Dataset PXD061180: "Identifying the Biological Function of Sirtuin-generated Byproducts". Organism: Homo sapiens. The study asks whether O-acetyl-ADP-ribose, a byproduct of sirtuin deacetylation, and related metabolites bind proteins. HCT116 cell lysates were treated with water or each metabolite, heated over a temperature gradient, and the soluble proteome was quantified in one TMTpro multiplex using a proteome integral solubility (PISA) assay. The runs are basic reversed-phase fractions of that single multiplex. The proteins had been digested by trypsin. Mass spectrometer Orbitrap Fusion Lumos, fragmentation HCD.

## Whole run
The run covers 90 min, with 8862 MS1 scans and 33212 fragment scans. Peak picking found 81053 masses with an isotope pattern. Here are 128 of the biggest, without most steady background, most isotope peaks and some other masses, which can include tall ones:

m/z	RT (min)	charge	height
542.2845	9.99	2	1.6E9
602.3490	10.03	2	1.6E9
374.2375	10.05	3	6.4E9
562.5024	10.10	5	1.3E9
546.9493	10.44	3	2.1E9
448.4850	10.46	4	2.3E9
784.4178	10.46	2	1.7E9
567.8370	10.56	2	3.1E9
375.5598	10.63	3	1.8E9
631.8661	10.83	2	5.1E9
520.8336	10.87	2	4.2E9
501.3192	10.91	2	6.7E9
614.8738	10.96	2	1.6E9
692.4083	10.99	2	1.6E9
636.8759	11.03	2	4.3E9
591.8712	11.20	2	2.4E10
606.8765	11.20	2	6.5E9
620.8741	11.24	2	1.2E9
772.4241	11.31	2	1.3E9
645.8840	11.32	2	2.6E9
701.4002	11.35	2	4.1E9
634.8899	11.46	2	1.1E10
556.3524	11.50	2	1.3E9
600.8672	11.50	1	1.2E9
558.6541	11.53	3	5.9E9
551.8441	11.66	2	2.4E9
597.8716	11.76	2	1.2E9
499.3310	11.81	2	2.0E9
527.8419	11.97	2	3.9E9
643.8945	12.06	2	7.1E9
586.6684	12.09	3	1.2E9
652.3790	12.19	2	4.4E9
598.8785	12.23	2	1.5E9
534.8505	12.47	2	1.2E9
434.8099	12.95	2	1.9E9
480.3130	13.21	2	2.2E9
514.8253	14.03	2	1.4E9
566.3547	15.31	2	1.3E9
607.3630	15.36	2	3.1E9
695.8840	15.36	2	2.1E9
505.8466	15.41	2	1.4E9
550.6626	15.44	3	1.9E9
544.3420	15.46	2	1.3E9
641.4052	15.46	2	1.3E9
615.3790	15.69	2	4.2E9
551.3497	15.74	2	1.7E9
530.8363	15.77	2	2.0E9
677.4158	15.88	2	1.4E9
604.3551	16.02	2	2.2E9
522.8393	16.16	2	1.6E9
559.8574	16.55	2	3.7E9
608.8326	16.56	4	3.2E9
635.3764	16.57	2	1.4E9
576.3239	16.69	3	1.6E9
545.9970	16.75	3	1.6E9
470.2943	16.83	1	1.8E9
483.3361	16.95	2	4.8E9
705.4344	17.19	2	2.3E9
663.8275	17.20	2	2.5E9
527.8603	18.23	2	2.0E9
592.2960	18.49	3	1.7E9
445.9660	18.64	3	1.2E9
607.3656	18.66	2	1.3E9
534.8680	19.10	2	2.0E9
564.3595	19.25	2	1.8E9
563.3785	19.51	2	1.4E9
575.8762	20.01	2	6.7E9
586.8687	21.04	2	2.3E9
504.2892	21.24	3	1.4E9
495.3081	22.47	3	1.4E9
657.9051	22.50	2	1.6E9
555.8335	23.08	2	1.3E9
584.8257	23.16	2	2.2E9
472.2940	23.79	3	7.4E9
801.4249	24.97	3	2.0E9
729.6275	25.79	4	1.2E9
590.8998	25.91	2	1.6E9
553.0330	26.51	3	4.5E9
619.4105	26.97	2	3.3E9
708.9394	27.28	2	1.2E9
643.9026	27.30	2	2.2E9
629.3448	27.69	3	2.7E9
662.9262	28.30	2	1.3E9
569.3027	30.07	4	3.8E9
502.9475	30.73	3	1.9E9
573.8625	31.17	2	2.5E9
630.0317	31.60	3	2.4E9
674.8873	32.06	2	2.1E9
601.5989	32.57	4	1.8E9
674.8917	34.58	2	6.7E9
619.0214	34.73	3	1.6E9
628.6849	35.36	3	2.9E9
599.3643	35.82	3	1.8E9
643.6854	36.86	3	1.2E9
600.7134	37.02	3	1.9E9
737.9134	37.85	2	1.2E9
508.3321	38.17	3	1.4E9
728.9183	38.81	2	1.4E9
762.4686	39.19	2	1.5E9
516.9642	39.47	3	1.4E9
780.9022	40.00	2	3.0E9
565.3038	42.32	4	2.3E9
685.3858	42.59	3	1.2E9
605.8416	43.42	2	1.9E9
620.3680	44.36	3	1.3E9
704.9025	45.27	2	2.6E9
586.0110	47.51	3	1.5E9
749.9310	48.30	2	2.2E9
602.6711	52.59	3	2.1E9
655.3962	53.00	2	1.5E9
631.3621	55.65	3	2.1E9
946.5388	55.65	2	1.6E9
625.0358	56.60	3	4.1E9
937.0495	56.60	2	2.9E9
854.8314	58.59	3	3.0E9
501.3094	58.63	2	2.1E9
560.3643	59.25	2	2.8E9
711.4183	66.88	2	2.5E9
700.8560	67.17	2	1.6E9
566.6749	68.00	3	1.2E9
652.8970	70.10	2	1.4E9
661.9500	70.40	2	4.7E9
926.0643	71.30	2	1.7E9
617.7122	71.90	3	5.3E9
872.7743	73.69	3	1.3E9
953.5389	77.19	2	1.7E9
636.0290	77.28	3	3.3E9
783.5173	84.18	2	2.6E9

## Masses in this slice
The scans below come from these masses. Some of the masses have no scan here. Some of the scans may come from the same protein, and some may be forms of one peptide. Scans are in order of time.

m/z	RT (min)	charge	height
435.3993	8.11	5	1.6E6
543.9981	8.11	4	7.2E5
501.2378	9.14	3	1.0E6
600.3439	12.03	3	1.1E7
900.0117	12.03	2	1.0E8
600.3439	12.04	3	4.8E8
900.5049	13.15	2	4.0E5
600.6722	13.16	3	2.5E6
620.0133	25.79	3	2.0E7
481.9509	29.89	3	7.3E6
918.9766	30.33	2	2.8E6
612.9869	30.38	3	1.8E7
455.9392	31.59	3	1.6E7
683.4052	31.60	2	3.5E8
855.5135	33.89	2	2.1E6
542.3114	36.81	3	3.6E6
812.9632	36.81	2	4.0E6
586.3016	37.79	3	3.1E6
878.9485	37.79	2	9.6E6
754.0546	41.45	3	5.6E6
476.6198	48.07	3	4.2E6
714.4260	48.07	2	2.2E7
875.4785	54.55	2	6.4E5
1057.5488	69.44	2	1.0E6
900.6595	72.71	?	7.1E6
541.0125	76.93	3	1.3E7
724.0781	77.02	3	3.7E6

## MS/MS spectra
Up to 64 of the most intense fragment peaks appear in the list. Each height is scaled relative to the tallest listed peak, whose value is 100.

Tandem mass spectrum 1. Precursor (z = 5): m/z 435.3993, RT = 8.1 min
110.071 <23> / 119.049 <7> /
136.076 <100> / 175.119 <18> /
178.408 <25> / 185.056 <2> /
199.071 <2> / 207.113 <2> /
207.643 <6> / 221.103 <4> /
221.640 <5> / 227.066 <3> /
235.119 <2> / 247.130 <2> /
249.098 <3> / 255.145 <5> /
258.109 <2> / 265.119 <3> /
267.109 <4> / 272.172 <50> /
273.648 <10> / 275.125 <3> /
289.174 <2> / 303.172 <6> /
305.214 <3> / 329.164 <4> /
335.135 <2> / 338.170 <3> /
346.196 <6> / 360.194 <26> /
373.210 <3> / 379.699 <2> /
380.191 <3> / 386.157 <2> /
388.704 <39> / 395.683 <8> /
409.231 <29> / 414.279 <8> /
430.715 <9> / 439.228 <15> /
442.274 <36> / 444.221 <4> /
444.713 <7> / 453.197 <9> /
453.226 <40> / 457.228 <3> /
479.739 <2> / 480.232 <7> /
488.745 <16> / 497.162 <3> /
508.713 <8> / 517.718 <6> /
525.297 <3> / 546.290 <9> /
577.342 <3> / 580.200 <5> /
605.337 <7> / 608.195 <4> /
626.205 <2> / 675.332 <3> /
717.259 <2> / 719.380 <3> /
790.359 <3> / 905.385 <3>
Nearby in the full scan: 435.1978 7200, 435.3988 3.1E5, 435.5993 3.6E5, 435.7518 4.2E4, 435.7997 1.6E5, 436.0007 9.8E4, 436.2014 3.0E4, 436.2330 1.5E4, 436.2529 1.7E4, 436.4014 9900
Fragment ions: 175.119 (y1), 272.172 (y2), 409.231 (y3), 546.290 (y4), 273.648 (y4 2+), 675.332 (y5), 338.170 (y5 2+), 790.359 (y6), 395.683 (y6 2+), 905.385 (y7), 453.197 (y7 2+), 517.718 (y8 2+), 442.274 (b1), 221.640 (b1 2+), 605.337 (b2), 303.172 (b2 2+), 719.380 (b3), 360.194 (b3 2+), 388.704 (b4 2+), 453.226 (b5 2+), 488.745 (b6 2+), 255.145 (y2-NH3), 329.164 (y5-H2O 2+), 508.713 (y8-H2O 2+), 379.699 (b4-H2O 2+), 380.191 (b4-NH3 2+), 444.221 (b5-H2O 2+), 444.713 (b5-NH3 2+), 479.739 (b6-H2O 2+), 480.232 (b6-NH3 2+), 414.279 (a1), 577.342 (a2), 235.119 (HP internal), 247.130 (HH-CO internal), 249.098 (EH-H2O internal), 258.109 (GEA internal), 267.109 (EH internal), 275.125 (HH internal), 335.135 (YNG internal), 497.162 (DDEH internal), 110.071 (imm(H)), 136.076 (imm(Y)), 305.214 (whole tag)
Candidate: [TMTpro]-HYNGEAYEDDEHHPR [0.99]
Source protein: DnaJ homolog subfamily A member 1 (DNAJA1, P31689)

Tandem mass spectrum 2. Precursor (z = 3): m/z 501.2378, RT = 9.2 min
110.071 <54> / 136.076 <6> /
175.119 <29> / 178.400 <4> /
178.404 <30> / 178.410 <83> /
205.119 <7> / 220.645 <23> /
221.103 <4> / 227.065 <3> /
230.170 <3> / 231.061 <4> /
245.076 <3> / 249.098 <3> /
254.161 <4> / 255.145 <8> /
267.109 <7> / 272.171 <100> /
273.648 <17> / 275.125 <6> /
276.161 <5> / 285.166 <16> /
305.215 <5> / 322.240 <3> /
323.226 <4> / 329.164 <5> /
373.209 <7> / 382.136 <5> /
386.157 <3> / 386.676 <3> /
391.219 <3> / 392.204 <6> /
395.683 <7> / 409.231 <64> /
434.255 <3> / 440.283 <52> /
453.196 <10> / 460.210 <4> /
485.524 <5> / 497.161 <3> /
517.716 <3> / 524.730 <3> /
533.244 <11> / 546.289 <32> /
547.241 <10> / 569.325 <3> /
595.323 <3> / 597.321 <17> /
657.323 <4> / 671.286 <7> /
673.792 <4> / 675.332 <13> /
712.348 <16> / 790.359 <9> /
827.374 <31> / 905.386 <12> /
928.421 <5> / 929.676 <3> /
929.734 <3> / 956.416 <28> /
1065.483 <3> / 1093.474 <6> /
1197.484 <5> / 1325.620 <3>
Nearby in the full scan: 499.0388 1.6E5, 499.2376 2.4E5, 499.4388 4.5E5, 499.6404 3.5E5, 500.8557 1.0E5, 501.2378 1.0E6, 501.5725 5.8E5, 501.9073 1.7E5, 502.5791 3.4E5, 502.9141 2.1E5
Relative to scan 1, this peptide measures about 671.27 Da lighter. The peaks in common include scan 1's y4, y4 2+, y5, y6, y6 2+, y7, y7 2+ and y8 2+.
Fragment ions: 175.119 (y1), 272.171 (y2), 409.231 (y3), 205.119 (y3 2+), 546.289 (y4), 273.648 (y4 2+), 675.332 (y5), 790.359 (y6), 395.683 (y6 2+), 905.386 (y7), 453.196 (y7 2+), 517.716 (y8 2+), 597.321 (b2), 712.348 (b3), 827.374 (b4), 956.416 (b5), 1093.474 (b6), 547.241 (b6 2+), 254.161 (y2-H2O), 255.145 (y2-NH3), 391.219 (y3-H2O), 392.204 (y3-NH3), 657.323 (y5-H2O), 329.164 (y5-H2O 2+), 386.676 (y6-H2O 2+), 440.283 (a1), 569.325 (a2), 928.421 (a5), 1065.483 (a6), 227.065 (ED-H2O internal), 231.061 (DD internal), 245.076 (ED internal), 249.098 (EH-H2O internal), 267.109 (EH internal), 275.125 (HH internal), 382.136 (DEH internal), 497.161 (DDEH internal), 110.071 (imm(H)), 136.076 (imm(Y)), 305.215 (whole tag)
Candidate: [TMTpro]-YEDDEHHPR [0.99]
Source protein: DnaJ homolog subfamily A member 1 (DNAJA1, P31689)

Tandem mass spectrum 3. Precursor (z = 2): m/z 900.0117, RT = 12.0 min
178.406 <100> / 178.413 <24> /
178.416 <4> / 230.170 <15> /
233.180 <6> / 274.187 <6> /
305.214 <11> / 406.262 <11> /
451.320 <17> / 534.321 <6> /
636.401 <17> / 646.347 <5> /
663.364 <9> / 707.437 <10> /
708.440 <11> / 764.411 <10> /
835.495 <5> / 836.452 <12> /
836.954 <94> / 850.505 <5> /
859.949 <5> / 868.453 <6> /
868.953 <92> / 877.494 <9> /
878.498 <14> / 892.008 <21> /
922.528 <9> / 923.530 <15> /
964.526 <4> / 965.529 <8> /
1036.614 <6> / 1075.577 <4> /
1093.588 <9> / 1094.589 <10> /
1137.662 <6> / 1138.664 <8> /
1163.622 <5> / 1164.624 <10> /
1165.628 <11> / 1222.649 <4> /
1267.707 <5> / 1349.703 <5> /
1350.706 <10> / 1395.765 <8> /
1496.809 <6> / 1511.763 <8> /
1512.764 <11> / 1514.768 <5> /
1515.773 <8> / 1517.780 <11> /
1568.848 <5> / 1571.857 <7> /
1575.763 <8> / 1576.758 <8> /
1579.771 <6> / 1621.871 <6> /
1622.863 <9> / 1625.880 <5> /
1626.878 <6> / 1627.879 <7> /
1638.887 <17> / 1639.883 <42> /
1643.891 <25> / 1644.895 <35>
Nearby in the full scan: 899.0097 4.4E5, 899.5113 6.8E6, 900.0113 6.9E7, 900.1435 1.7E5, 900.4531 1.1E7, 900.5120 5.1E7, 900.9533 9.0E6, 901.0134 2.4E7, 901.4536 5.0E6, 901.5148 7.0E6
Fragment ions: 451.320 (y1), 636.401 (y3), 707.437 (y4), 835.495 (y5), 922.528 (y6), 406.262 (b1), 534.321 (b2), 663.364 (b3), 764.411 (b4), 877.494 (b5), 964.526 (b6), 1163.622 (b8), 305.214 (whole tag)
Candidate: [TMTpro]-TQETLSQAGQK[TMTpro] [0.90]
Source protein: Tumor protein D54 (TPD52L2, O43399)

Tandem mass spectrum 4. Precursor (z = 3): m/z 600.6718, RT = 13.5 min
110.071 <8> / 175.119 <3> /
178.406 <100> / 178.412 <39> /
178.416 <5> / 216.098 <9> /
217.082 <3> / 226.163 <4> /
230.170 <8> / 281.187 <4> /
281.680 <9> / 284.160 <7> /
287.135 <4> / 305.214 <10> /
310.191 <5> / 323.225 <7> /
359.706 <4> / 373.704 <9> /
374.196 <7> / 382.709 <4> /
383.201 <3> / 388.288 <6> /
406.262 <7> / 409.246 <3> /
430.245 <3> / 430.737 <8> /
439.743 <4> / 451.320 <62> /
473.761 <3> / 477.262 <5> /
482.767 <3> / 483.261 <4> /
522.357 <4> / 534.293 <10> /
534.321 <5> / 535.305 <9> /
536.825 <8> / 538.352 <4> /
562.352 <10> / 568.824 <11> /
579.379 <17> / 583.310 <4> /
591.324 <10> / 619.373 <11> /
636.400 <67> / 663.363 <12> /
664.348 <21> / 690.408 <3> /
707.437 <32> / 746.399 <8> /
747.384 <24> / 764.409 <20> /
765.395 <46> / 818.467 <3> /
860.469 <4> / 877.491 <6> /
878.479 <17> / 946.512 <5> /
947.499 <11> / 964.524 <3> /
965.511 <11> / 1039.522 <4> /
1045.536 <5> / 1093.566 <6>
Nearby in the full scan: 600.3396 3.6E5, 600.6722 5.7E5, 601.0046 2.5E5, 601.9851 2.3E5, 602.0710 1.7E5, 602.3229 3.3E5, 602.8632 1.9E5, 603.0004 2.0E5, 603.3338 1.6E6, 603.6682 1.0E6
Relative to scan 3, this peptide measures about 0.98 Da heavier. Recurring here: scan 3's b1, y1, y3 and y4. Shifted by that mass: scan 3's b2 to 535.305, b3 to 664.348, b4 to 765.395, b5 to 878.479, b6 to 965.511.
Fragment ions: 451.320 (y1), 226.163 (y1 2+), 579.379 (y2), 636.400 (y3), 707.437 (y4), 406.262 (b1), 535.305 (b2), 664.348 (b3), 765.395 (b4), 878.479 (b5), 965.511 (b6), 1093.566 (b7), 562.352 (y2-NH3), 281.680 (y2-NH3 2+), 619.373 (y3-NH3), 310.191 (y3-NH3 2+), 690.408 (y4-NH3), 818.467 (y5-NH3), 747.384 (b4-H2O), 860.469 (b5-H2O), 947.499 (b6-H2O), 216.098 (SQ internal), 287.135 (SQA internal), 305.214 (whole tag)
Candidate: [TMTpro]-TQ[Deamidated]ETLSQAGQK[TMTpro] [0.95]
Source protein: Tumor protein D54 (TPD52L2, O43399)

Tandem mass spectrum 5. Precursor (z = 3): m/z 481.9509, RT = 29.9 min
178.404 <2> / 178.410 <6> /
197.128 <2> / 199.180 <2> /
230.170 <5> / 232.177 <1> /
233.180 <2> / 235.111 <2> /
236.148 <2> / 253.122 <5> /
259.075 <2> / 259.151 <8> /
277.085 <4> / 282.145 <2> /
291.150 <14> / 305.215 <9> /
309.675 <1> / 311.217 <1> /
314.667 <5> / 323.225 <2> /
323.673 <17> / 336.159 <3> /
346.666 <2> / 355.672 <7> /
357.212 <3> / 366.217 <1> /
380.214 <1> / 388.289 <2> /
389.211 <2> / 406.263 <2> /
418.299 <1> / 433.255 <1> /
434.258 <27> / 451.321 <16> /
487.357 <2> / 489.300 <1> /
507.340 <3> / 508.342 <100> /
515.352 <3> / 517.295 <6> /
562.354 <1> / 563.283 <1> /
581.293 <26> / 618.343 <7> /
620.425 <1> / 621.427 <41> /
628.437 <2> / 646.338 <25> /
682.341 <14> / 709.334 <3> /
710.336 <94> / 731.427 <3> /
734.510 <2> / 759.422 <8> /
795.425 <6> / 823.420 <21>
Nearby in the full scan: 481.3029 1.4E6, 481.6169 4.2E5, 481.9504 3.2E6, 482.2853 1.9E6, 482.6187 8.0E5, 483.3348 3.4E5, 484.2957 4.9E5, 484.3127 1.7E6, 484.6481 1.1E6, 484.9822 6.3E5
Fragment ions: 451.321 (y1), 508.342 (y2), 621.427 (y3), 311.217 (y3 2+), 734.510 (y4), 434.258 (b1), 581.293 (b2), 710.336 (b3), 823.420 (b4), 517.295 (b2-CH4SO), 563.283 (b2-H2O), 646.338 (b3-CH4SO), 759.422 (b4-CH4SO), 406.263 (a1), 682.341 (a3), 795.425 (a4), 259.075 (M[Oxidation]E-H2O internal), 277.085 (M[Oxidation]E internal), 305.215 (whole tag)
Candidate: [TMTpro]-EM[Oxidation]ELLGK[TMTpro] [0.99]
Source protein: Autophagy-related protein 16-1 (ATG16L1, Q676U5)

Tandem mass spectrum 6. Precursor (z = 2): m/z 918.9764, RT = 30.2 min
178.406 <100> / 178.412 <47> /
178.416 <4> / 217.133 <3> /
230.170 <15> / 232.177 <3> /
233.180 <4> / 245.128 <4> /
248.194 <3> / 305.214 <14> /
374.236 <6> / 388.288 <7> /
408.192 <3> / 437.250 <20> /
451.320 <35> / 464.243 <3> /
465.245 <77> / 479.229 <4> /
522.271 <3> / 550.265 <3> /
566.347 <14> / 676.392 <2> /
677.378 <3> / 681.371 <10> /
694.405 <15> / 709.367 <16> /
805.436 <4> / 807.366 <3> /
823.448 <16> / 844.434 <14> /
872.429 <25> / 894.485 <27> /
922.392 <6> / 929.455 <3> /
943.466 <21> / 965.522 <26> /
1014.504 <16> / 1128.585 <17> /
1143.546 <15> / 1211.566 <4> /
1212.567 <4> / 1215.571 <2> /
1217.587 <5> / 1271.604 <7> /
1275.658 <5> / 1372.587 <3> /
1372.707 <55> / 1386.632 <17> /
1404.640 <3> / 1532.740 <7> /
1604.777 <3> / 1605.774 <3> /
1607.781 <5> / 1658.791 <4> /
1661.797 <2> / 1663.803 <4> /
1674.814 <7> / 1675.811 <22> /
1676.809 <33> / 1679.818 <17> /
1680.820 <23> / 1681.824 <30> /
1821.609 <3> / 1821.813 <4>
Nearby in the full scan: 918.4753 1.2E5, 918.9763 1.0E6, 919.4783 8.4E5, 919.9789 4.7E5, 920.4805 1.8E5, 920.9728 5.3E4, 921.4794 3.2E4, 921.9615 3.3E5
Fragment ions: 451.320 (y1), 566.347 (y2), 694.405 (y3), 823.448 (y4), 894.485 (y5), 965.522 (y6), 1128.585 (y7), 1275.658 (y8), 1372.707 (y9), 465.245 (b1), 709.367 (b3), 872.429 (b4), 943.466 (b5), 1014.504 (b6), 1143.546 (b7), 1271.604 (b8), 1386.632 (b9), 676.392 (y3-H2O), 677.378 (y3-NH3), 805.436 (y4-H2O), 437.250 (a1), 681.371 (a3), 844.434 (a4), 217.133 (PF-CO internal), 245.128 (PF internal), 408.192 (PFY internal), 479.229 (PFYA internal), 550.265 (PFYAA internal), 305.214 (whole tag)
Candidate: [TMTpro]-C[Carbamidomethyl]PFYAAEQDK[TMTpro] [0.99]
Source protein: Heme oxygenase 2 (HMOX2, P30519)

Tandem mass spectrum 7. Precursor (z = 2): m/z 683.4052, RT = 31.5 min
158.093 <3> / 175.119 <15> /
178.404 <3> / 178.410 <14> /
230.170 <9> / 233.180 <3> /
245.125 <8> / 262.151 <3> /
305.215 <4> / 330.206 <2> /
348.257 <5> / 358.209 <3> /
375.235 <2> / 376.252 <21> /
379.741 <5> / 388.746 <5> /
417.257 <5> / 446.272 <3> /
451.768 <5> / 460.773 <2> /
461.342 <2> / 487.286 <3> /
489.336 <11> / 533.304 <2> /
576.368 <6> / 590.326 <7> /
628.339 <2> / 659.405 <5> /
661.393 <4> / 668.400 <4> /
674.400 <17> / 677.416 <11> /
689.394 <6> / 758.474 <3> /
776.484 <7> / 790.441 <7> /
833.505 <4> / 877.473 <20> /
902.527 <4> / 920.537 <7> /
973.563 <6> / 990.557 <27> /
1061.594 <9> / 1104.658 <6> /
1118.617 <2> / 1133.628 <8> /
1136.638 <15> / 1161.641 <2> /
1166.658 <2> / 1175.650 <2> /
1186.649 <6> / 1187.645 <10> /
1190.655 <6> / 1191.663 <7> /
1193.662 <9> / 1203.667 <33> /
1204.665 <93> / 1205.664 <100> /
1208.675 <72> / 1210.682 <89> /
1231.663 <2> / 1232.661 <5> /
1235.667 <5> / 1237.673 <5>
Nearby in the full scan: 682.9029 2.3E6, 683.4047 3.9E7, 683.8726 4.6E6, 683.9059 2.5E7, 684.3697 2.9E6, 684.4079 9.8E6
Fragment ions: 175.119 (y1), 262.151 (y2), 375.235 (y3), 446.272 (y4), 533.304 (y5), 590.326 (y6), 689.394 (y7), 790.441 (y8), 877.473 (y9), 990.557 (y10), 376.252 (b1), 489.336 (b2), 576.368 (b3), 677.416 (b4), 776.484 (b5), 833.505 (b6), 920.537 (b7), 1104.658 (b9), 158.093 (y1-NH3), 245.125 (y2-NH3), 358.209 (y3-NH3), 659.405 (b4-H2O), 758.474 (b5-H2O), 902.527 (b7-H2O), 973.563 (b8-H2O), 348.257 (a1), 461.342 (a2), 674.400 (prec-H2O 2+), 305.215 (whole tag)
Candidate: [TMTpro]-ALSTVGSAISR [0.99]
Source protein: Tumor protein D54 (TPD52L2, O43399)

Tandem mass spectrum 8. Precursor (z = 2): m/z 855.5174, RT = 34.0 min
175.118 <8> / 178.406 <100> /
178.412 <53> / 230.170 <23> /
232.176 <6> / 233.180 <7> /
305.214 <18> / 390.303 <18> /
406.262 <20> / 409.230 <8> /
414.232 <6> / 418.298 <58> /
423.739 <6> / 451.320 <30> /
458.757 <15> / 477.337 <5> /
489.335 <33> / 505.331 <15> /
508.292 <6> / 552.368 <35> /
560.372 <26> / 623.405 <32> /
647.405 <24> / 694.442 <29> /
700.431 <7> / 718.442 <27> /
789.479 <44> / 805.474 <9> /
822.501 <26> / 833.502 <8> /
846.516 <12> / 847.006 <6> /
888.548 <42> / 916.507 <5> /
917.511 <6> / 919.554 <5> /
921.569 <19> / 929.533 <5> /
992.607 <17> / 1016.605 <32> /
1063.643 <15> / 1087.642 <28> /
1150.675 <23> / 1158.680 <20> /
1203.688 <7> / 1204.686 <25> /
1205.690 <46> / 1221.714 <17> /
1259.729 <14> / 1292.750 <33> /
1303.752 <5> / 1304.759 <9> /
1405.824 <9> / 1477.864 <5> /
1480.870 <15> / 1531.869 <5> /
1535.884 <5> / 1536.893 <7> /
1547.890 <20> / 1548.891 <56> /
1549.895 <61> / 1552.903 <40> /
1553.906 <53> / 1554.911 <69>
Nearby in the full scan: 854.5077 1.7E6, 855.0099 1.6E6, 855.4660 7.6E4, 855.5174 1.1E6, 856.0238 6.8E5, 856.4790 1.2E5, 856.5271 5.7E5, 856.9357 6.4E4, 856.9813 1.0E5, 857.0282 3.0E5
Fragment ions: 451.320 (y1), 552.368 (y2), 623.405 (y3), 694.442 (y4), 822.501 (y5), 921.569 (y6), 992.607 (y7), 1063.643 (y8), 1150.675 (y9), 1221.714 (y10), 1292.750 (y11), 418.298 (b1), 489.335 (b2), 560.372 (b3), 647.405 (b4), 718.442 (b5), 789.479 (b6), 888.548 (b7), 1016.605 (b8), 1087.642 (b9), 1158.680 (b10), 1259.729 (b11), 805.474 (y5-NH3), 1204.686 (y10-NH3), 700.431 (b5-H2O), 390.303 (a1), 846.516 (prec-H2O 2+), 847.006 (prec-NH3 2+), 305.214 (whole tag)
Candidate: [TMTpro]-IAASAAVQAATK[TMTpro] [0.90]
Source protein: Receptor expression-enhancing protein 4 (REEP4, Q9H6H4)

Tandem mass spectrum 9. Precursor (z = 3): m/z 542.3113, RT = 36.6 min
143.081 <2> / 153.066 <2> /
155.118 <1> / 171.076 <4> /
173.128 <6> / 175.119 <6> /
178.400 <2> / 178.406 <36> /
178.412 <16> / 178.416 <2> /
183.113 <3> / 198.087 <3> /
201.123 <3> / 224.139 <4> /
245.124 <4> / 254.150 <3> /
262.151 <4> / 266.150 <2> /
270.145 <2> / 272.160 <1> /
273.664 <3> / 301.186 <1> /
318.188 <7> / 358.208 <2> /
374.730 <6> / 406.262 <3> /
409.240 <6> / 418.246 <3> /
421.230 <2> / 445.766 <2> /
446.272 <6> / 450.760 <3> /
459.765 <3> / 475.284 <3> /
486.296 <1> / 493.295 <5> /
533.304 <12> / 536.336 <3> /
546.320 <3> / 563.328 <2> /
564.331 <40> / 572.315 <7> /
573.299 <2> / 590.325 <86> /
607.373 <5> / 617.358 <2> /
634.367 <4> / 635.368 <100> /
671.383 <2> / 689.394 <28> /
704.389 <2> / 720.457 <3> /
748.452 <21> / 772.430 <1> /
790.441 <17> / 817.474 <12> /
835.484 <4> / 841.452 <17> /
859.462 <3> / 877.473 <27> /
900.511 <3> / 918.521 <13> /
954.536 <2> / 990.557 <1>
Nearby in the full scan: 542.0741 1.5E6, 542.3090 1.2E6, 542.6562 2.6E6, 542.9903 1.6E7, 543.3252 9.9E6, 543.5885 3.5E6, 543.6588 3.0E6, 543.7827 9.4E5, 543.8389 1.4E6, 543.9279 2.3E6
Relative to scan 7, the neutral mass is about 259.12 Da heavier. The peaks in common include scan 7's y2, y4, y5, y6, y7, y8, y9 and y10. Shifted by that mass: scan 7's b1 to 635.368 (b4 here), b2 to 748.452 (b5 here), b3 to 835.484 (b6 here).
Fragment ions: 175.119 (y1), 262.151 (y2), 446.272 (y4), 533.304 (y5), 590.325 (y6), 689.394 (y7), 790.441 (y8), 877.473 (y9), 990.557 (y10), 406.262 (b1), 493.295 (b2), 564.331 (b3), 635.368 (b4), 748.452 (b5), 835.484 (b6), 245.124 (y2-NH3), 358.208 (y3-NH3), 572.315 (y6-H2O), 573.299 (y6-NH3), 671.383 (y7-H2O), 772.430 (y8-H2O), 859.462 (y9-H2O), 475.284 (b2-H2O), 546.320 (b3-H2O), 617.358 (b4-H2O), 817.474 (b6-H2O), 918.521 (b7-H2O), 536.336 (a3), 607.373 (a4), 720.457 (a5), 143.081 (AA internal), 173.128 (LS-CO internal), 183.113 (LS-H2O internal), 201.123 (LS internal), 254.150 (ALS-H2O internal), 272.160 (ALS internal)
Candidate: [TMTpro]-TSAALSTVGSAISR [0.99]
Source protein: Tumor protein D54 (TPD52L2, O43399)

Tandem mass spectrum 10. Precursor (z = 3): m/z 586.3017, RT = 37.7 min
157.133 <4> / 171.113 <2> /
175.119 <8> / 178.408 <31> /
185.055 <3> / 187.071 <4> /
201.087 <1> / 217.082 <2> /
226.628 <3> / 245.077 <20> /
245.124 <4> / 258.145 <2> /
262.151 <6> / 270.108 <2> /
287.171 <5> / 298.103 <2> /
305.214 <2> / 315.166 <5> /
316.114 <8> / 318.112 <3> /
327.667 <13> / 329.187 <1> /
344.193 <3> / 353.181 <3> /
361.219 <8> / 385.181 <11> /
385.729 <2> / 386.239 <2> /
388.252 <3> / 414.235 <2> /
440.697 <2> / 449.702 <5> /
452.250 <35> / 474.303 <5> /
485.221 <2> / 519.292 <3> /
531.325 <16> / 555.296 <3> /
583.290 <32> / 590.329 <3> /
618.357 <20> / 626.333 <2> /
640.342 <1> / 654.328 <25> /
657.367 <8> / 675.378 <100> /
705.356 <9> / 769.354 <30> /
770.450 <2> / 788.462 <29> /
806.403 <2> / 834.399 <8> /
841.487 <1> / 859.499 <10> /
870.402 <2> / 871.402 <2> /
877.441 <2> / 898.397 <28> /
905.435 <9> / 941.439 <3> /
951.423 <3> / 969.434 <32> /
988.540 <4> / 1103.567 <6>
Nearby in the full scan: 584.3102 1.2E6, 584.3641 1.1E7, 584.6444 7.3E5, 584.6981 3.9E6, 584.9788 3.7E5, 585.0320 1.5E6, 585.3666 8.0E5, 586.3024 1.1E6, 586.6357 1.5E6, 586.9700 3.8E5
Fragment ions: 175.119 (y1), 262.151 (y2), 361.219 (y3), 474.303 (y4), 531.325 (y5), 618.357 (y6), 675.378 (y7), 788.462 (y8), 859.499 (y9), 988.540 (y10), 1103.567 (y11), 452.250 (b1), 583.290 (b2), 654.328 (b3), 769.354 (b4), 898.397 (b5), 969.434 (b6), 245.124 (y2-NH3), 344.193 (y3-NH3), 657.367 (y7-H2O), 329.187 (y7-H2O 2+), 770.450 (y8-H2O), 385.729 (y8-H2O 2+), 841.487 (y9-H2O), 519.292 (b2-CH4SO), 590.329 (b3-CH4SO), 705.356 (b4-CH4SO), 834.399 (b5-CH4SO), 905.435 (b6-CH4SO), 951.423 (b6-H2O), 555.296 (a2), 626.333 (a3), 870.402 (a5), 941.439 (a6), 171.113 (LG internal), 187.071 (AD internal), 201.087 (EA internal), 217.082 (DE-CO internal), 245.077 (DE internal), 258.145 (LGS internal), 298.103 (ADE-H2O internal), 315.166 (LGSG internal), 316.114 (ADE internal), 318.112 (MAD internal), 305.214 (whole tag), 871.402 (a5 isotope)
Candidate: [TMTpro]-M[Oxidation]MADEALGSGLVSR [0.95]
Source protein: Delta(3,5)-Delta(2,4)-dienoyl-CoA isomerase, mitochondrial (ECH1, Q13011)

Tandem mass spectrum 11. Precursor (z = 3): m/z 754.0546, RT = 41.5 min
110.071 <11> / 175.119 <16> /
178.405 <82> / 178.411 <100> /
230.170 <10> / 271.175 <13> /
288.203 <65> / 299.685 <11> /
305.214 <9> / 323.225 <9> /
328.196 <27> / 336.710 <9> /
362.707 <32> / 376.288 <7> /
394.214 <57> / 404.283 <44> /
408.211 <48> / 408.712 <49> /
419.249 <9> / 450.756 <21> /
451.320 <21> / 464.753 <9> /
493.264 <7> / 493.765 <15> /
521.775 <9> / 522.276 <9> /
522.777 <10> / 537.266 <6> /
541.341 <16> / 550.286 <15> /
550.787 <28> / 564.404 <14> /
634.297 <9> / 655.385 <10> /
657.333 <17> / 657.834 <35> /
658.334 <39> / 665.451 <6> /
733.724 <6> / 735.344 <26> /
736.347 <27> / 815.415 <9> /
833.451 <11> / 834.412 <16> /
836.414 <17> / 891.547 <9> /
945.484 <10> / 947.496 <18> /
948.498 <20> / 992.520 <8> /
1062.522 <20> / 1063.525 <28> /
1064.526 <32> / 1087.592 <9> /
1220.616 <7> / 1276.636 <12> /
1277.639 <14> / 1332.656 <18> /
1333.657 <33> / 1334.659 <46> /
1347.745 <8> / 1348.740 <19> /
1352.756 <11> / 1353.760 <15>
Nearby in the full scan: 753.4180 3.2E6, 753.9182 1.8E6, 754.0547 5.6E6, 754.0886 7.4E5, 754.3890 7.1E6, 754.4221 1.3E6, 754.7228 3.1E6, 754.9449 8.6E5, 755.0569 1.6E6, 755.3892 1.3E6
Fragment ions: 175.119 (y1), 288.203 (y2), 634.297 (y5), 735.344 (y6), 834.412 (y7), 947.496 (y8), 1062.522 (y9), 1332.656 (y13), 404.283 (b1), 541.341 (b2), 271.175 (b2 2+), 299.685 (b3 2+), 655.385 (b4), 328.196 (b4 2+), 815.415 (b5), 408.211 (b5 2+), 464.753 (b6 2+), 493.264 (b7 2+), 521.775 (b8 2+), 550.286 (b9 2+), 657.333 (b11 2+), 376.288 (a1), 110.071 (imm(H)), 305.214 (whole tag), 408.712 (b5 2+ isotope), 522.276 (b8 2+ isotope), 522.777 (b8 2+ 2nd isotope), 948.498 (y8 isotope)
Candidate: [TMTpro]-VHGGC[Carbamidomethyl]IGGGVDLVTAC[Carbamidomethyl]DIR [0.99]
Source protein: Delta(3,5)-Delta(2,4)-dienoyl-CoA isomerase, mitochondrial (ECH1, Q13011)

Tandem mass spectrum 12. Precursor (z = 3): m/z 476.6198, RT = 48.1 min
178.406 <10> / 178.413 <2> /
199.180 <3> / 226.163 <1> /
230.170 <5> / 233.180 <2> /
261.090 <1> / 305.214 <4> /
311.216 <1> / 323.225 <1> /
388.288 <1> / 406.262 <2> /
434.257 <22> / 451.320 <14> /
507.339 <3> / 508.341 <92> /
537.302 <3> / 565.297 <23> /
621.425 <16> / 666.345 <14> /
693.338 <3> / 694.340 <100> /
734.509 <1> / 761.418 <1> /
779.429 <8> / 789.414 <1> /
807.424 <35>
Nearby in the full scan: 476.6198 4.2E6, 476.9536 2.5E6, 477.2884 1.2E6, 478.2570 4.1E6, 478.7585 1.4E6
Compared with scan 5, this peptide measures about 15.99 Da lighter. The peaks in common include that scan's b1, y1, y2, y3, y3 2+ and y4. Moved by the same mass: that scan's b2 to 565.297, b3 to 694.340, b4 to 807.424.
Fragment ions: 451.320 (y1), 226.163 (y1 2+), 508.341 (y2), 621.425 (y3), 311.216 (y3 2+), 734.509 (y4), 434.257 (b1), 565.297 (b2), 694.340 (b3), 807.424 (b4), 789.414 (b4-H2O), 406.262 (a1), 537.302 (a2), 666.345 (a3), 779.429 (a4), 261.090 (ME internal), 305.214 (whole tag)
Candidate: [TMTpro]-EMELLGK[TMTpro] [0.98]
Source protein: Autophagy-related protein 16-1 (ATG16L1, Q676U5)

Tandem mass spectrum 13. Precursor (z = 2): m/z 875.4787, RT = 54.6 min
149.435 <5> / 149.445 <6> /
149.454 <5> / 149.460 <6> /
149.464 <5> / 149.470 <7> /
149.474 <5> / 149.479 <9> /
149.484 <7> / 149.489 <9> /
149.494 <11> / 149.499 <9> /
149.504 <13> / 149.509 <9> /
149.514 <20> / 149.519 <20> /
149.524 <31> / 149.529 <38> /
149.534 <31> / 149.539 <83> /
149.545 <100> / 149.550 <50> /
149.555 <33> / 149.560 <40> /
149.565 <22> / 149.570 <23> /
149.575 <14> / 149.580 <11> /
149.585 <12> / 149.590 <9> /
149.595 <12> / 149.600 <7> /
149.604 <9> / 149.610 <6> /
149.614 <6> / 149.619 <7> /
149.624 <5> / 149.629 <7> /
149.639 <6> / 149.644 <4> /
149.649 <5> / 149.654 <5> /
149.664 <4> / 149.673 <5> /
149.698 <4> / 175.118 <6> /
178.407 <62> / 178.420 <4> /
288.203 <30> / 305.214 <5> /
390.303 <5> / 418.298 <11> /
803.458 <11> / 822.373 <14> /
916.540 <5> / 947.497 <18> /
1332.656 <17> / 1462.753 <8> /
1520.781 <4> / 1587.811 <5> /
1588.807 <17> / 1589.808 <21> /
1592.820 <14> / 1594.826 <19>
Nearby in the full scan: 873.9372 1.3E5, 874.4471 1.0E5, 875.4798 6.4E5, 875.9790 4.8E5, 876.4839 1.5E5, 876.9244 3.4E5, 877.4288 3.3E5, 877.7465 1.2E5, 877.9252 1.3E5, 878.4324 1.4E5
Against scan 11, the neutral mass is about 510.20 Da lighter. The peaks in common include scan 11's y1, y2, y8 and y13.
Fragment ions: 175.118 (y1), 288.203 (y2), 947.497 (y8), 1332.656 (y13), 418.298 (b1), 803.458 (b6), 916.540 (b7), 1462.753 (b12), 390.303 (a1), 305.214 (whole tag)
Candidate: [TMTpro]-IGGGVDLVTAC[Carbamidomethyl]DIR [0.75]
Source protein: Delta(3,5)-Delta(2,4)-dienoyl-CoA isomerase, mitochondrial (ECH1, Q13011), if the peptide is right

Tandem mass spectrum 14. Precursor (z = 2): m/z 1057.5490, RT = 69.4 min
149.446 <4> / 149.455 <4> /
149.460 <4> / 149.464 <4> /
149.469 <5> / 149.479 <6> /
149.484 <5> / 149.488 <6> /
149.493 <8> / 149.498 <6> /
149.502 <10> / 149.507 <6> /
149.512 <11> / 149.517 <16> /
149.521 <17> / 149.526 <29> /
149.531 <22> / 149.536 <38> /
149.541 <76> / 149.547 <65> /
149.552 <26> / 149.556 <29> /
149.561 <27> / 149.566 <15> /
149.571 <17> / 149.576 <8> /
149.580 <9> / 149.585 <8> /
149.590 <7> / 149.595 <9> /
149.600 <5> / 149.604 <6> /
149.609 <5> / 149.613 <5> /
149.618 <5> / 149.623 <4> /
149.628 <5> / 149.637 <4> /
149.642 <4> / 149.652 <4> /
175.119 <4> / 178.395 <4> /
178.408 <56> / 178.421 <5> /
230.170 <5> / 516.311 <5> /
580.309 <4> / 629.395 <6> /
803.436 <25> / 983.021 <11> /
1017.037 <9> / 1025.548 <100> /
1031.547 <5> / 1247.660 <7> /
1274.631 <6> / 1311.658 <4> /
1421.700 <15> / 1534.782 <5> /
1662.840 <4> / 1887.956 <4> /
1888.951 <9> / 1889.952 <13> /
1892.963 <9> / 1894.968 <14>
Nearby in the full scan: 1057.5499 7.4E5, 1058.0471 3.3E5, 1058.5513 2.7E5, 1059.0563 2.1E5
Fragment ions: 175.119 (y1), 803.436 (y8), 1031.547 (y10), 1274.631 (y12), 1421.700 (y13), 1534.782 (y14), 1662.840 (y15), 580.309 (b2), 1311.658 (b8), 516.311 (b2-CH4SO), 629.395 (b3-CH4SO), 1247.660 (b8-CH4SO), 1025.548 (prec-CH4SO 2+)
Candidate: [TMTpro]-M[Oxidation]QIFNELDQAGSTLAR [0.90]
Source protein: Heme oxygenase 2 (HMOX2, P30519)

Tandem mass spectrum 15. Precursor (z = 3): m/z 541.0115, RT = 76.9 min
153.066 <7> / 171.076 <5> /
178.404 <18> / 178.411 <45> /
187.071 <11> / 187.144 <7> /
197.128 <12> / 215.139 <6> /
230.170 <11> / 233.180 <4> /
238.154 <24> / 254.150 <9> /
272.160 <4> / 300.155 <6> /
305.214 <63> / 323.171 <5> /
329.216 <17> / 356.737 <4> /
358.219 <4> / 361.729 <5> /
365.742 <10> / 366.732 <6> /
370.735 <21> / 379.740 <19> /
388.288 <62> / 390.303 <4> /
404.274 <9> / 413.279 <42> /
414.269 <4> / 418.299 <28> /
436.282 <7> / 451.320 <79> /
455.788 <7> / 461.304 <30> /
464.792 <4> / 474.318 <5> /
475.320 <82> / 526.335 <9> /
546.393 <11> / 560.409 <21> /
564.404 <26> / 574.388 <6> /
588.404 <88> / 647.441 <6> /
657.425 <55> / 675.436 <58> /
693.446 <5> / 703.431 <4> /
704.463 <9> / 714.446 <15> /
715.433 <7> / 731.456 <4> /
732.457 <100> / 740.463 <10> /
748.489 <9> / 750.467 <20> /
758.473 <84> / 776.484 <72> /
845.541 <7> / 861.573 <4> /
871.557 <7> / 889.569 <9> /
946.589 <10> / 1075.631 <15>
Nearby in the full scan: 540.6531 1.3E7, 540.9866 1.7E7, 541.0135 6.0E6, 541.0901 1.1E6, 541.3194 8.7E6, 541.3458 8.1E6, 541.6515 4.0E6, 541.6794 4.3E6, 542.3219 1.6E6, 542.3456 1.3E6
Fragment ions: none
Candidate: not identified

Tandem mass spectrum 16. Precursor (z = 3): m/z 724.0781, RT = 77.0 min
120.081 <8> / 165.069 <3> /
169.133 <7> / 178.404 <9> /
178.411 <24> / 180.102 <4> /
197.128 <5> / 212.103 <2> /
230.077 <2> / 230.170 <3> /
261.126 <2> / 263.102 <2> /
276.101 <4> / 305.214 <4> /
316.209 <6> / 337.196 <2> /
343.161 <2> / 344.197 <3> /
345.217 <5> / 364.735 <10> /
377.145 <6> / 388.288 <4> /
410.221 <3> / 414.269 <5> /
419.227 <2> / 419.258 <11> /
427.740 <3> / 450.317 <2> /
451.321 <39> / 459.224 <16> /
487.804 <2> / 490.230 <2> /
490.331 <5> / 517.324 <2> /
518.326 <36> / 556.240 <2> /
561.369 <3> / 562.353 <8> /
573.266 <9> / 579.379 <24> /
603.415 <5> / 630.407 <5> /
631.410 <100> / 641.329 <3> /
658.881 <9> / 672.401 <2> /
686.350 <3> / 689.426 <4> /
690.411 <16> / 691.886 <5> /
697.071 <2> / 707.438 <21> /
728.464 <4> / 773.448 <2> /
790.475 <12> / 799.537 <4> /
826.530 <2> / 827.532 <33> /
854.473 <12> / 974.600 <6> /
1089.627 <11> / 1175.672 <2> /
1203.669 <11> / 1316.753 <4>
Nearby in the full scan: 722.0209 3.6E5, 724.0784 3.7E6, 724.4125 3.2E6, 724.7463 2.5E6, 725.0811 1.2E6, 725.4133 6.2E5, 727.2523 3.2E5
Fragment ions: 451.321 (y1), 579.379 (y2), 707.438 (y3), 854.473 (y4), 427.740 (y4 2+), 419.258 (b1), 518.326 (b2), 631.410 (b3), 728.464 (b4), 827.532 (b5), 974.600 (b6), 1089.627 (b7), 1203.669 (b8), 1316.753 (b9), 561.369 (y2-H2O), 562.353 (y2-NH3), 689.426 (y3-H2O), 690.411 (y3-NH3), 790.475 (y4-CH4SO), 419.227 (y4-NH3 2+), 490.331 (a2), 603.415 (a3), 799.537 (a5), 1175.672 (a8), 169.133 (PV-CO internal), 197.128 (PV internal), 230.077 (DN internal), 261.126 (LM[Oxidation] internal), 263.102 (FD internal), 276.101 (M[Oxidation]Q internal), 343.161 (DNL internal), 344.197 (PVF internal), 377.145 (FDN internal), 459.224 (PVFD internal), 490.230 (FDNL internal), 573.266 (PVFDN internal), 686.350 (PVFDNL internal), 120.081 (imm(F)), 305.214 (whole tag)
Candidate: [TMTpro]-NVLPVFDNLM[Oxidation]QQK[TMTpro] [0.99]
Source protein: Cathepsin D (CTSD, P07339)

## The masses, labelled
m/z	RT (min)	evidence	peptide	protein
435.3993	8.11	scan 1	[TMTpro]-HYNGEAYEDDEHHPR	DNAJA1
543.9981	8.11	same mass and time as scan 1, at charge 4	[TMTpro]-HYNGEAYEDDEHHPR	DNAJA1
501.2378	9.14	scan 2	[TMTpro]-YEDDEHHPR	DNAJA1
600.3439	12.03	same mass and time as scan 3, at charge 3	[TMTpro]-TQETLSQAGQK[TMTpro]	TPD52L2
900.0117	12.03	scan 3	[TMTpro]-TQETLSQAGQK[TMTpro]	TPD52L2
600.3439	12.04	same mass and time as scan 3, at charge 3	[TMTpro]-TQETLSQAGQK[TMTpro]	TPD52L2
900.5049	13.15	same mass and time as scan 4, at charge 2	[TMTpro]-TQ[Deamidated]ETLSQAGQK[TMTpro]	TPD52L2
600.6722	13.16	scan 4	[TMTpro]-TQ[Deamidated]ETLSQAGQK[TMTpro]	TPD52L2
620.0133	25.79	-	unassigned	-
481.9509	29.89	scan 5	[TMTpro]-EM[Oxidation]ELLGK[TMTpro]	ATG16L1
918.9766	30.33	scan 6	[TMTpro]-C[Carbamidomethyl]PFYAAEQDK[TMTpro]	HMOX2
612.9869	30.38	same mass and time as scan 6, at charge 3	[TMTpro]-C[Carbamidomethyl]PFYAAEQDK[TMTpro]	HMOX2
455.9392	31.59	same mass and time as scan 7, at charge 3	[TMTpro]-ALSTVGSAISR	TPD52L2
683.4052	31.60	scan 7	[TMTpro]-ALSTVGSAISR	TPD52L2
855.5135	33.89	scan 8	[TMTpro]-IAASAAVQAATK[TMTpro]	REEP4
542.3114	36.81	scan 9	[TMTpro]-TSAALSTVGSAISR	TPD52L2
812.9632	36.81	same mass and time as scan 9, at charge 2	[TMTpro]-TSAALSTVGSAISR	TPD52L2
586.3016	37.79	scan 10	[TMTpro]-M[Oxidation]MADEALGSGLVSR	ECH1
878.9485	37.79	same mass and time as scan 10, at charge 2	[TMTpro]-M[Oxidation]MADEALGSGLVSR	ECH1
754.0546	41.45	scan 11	[TMTpro]-VHGGC[Carbamidomethyl]IGGGVDLVTAC[Carbamidomethyl]DIR	ECH1
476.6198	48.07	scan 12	[TMTpro]-EMELLGK[TMTpro]	ATG16L1
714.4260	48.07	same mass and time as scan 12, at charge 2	[TMTpro]-EMELLGK[TMTpro]	ATG16L1
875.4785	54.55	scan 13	[TMTpro]-IGGGVDLVTAC[Carbamidomethyl]DIR (uncertain)	ECH1, if the peptide is right
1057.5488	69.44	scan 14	[TMTpro]-M[Oxidation]QIFNELDQAGSTLAR	HMOX2
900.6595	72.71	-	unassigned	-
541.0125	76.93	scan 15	unassigned	-
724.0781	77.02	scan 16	[TMTpro]-NVLPVFDNLM[Oxidation]QQK[TMTpro]	CTSD

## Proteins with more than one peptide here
- Scans 1 and 2: 2 peptides of DnaJ homolog subfamily A member 1 (DNAJA1, P31689). These scans cover residues 375-389 of its 397 residues.
- Scans 3, 4, 7 and 9: 3 peptides of Tumor protein D54 (TPD52L2, O43399). These scans cover residues 129-153 of its 206 residues.
- Scans 6 and 14: 2 peptides of Heme oxygenase 2 (HMOX2, P30519). These scans cover residues 231-246 and 265-274 of its 316 residues.
- Scans 10 and 11: 2 peptides of Delta(3,5)-Delta(2,4)-dienoyl-CoA isomerase, mitochondrial (ECH1, Q13011). These scans cover residues 167-185 and 232-245 of its 328 residues. Scan 13 may belong here too.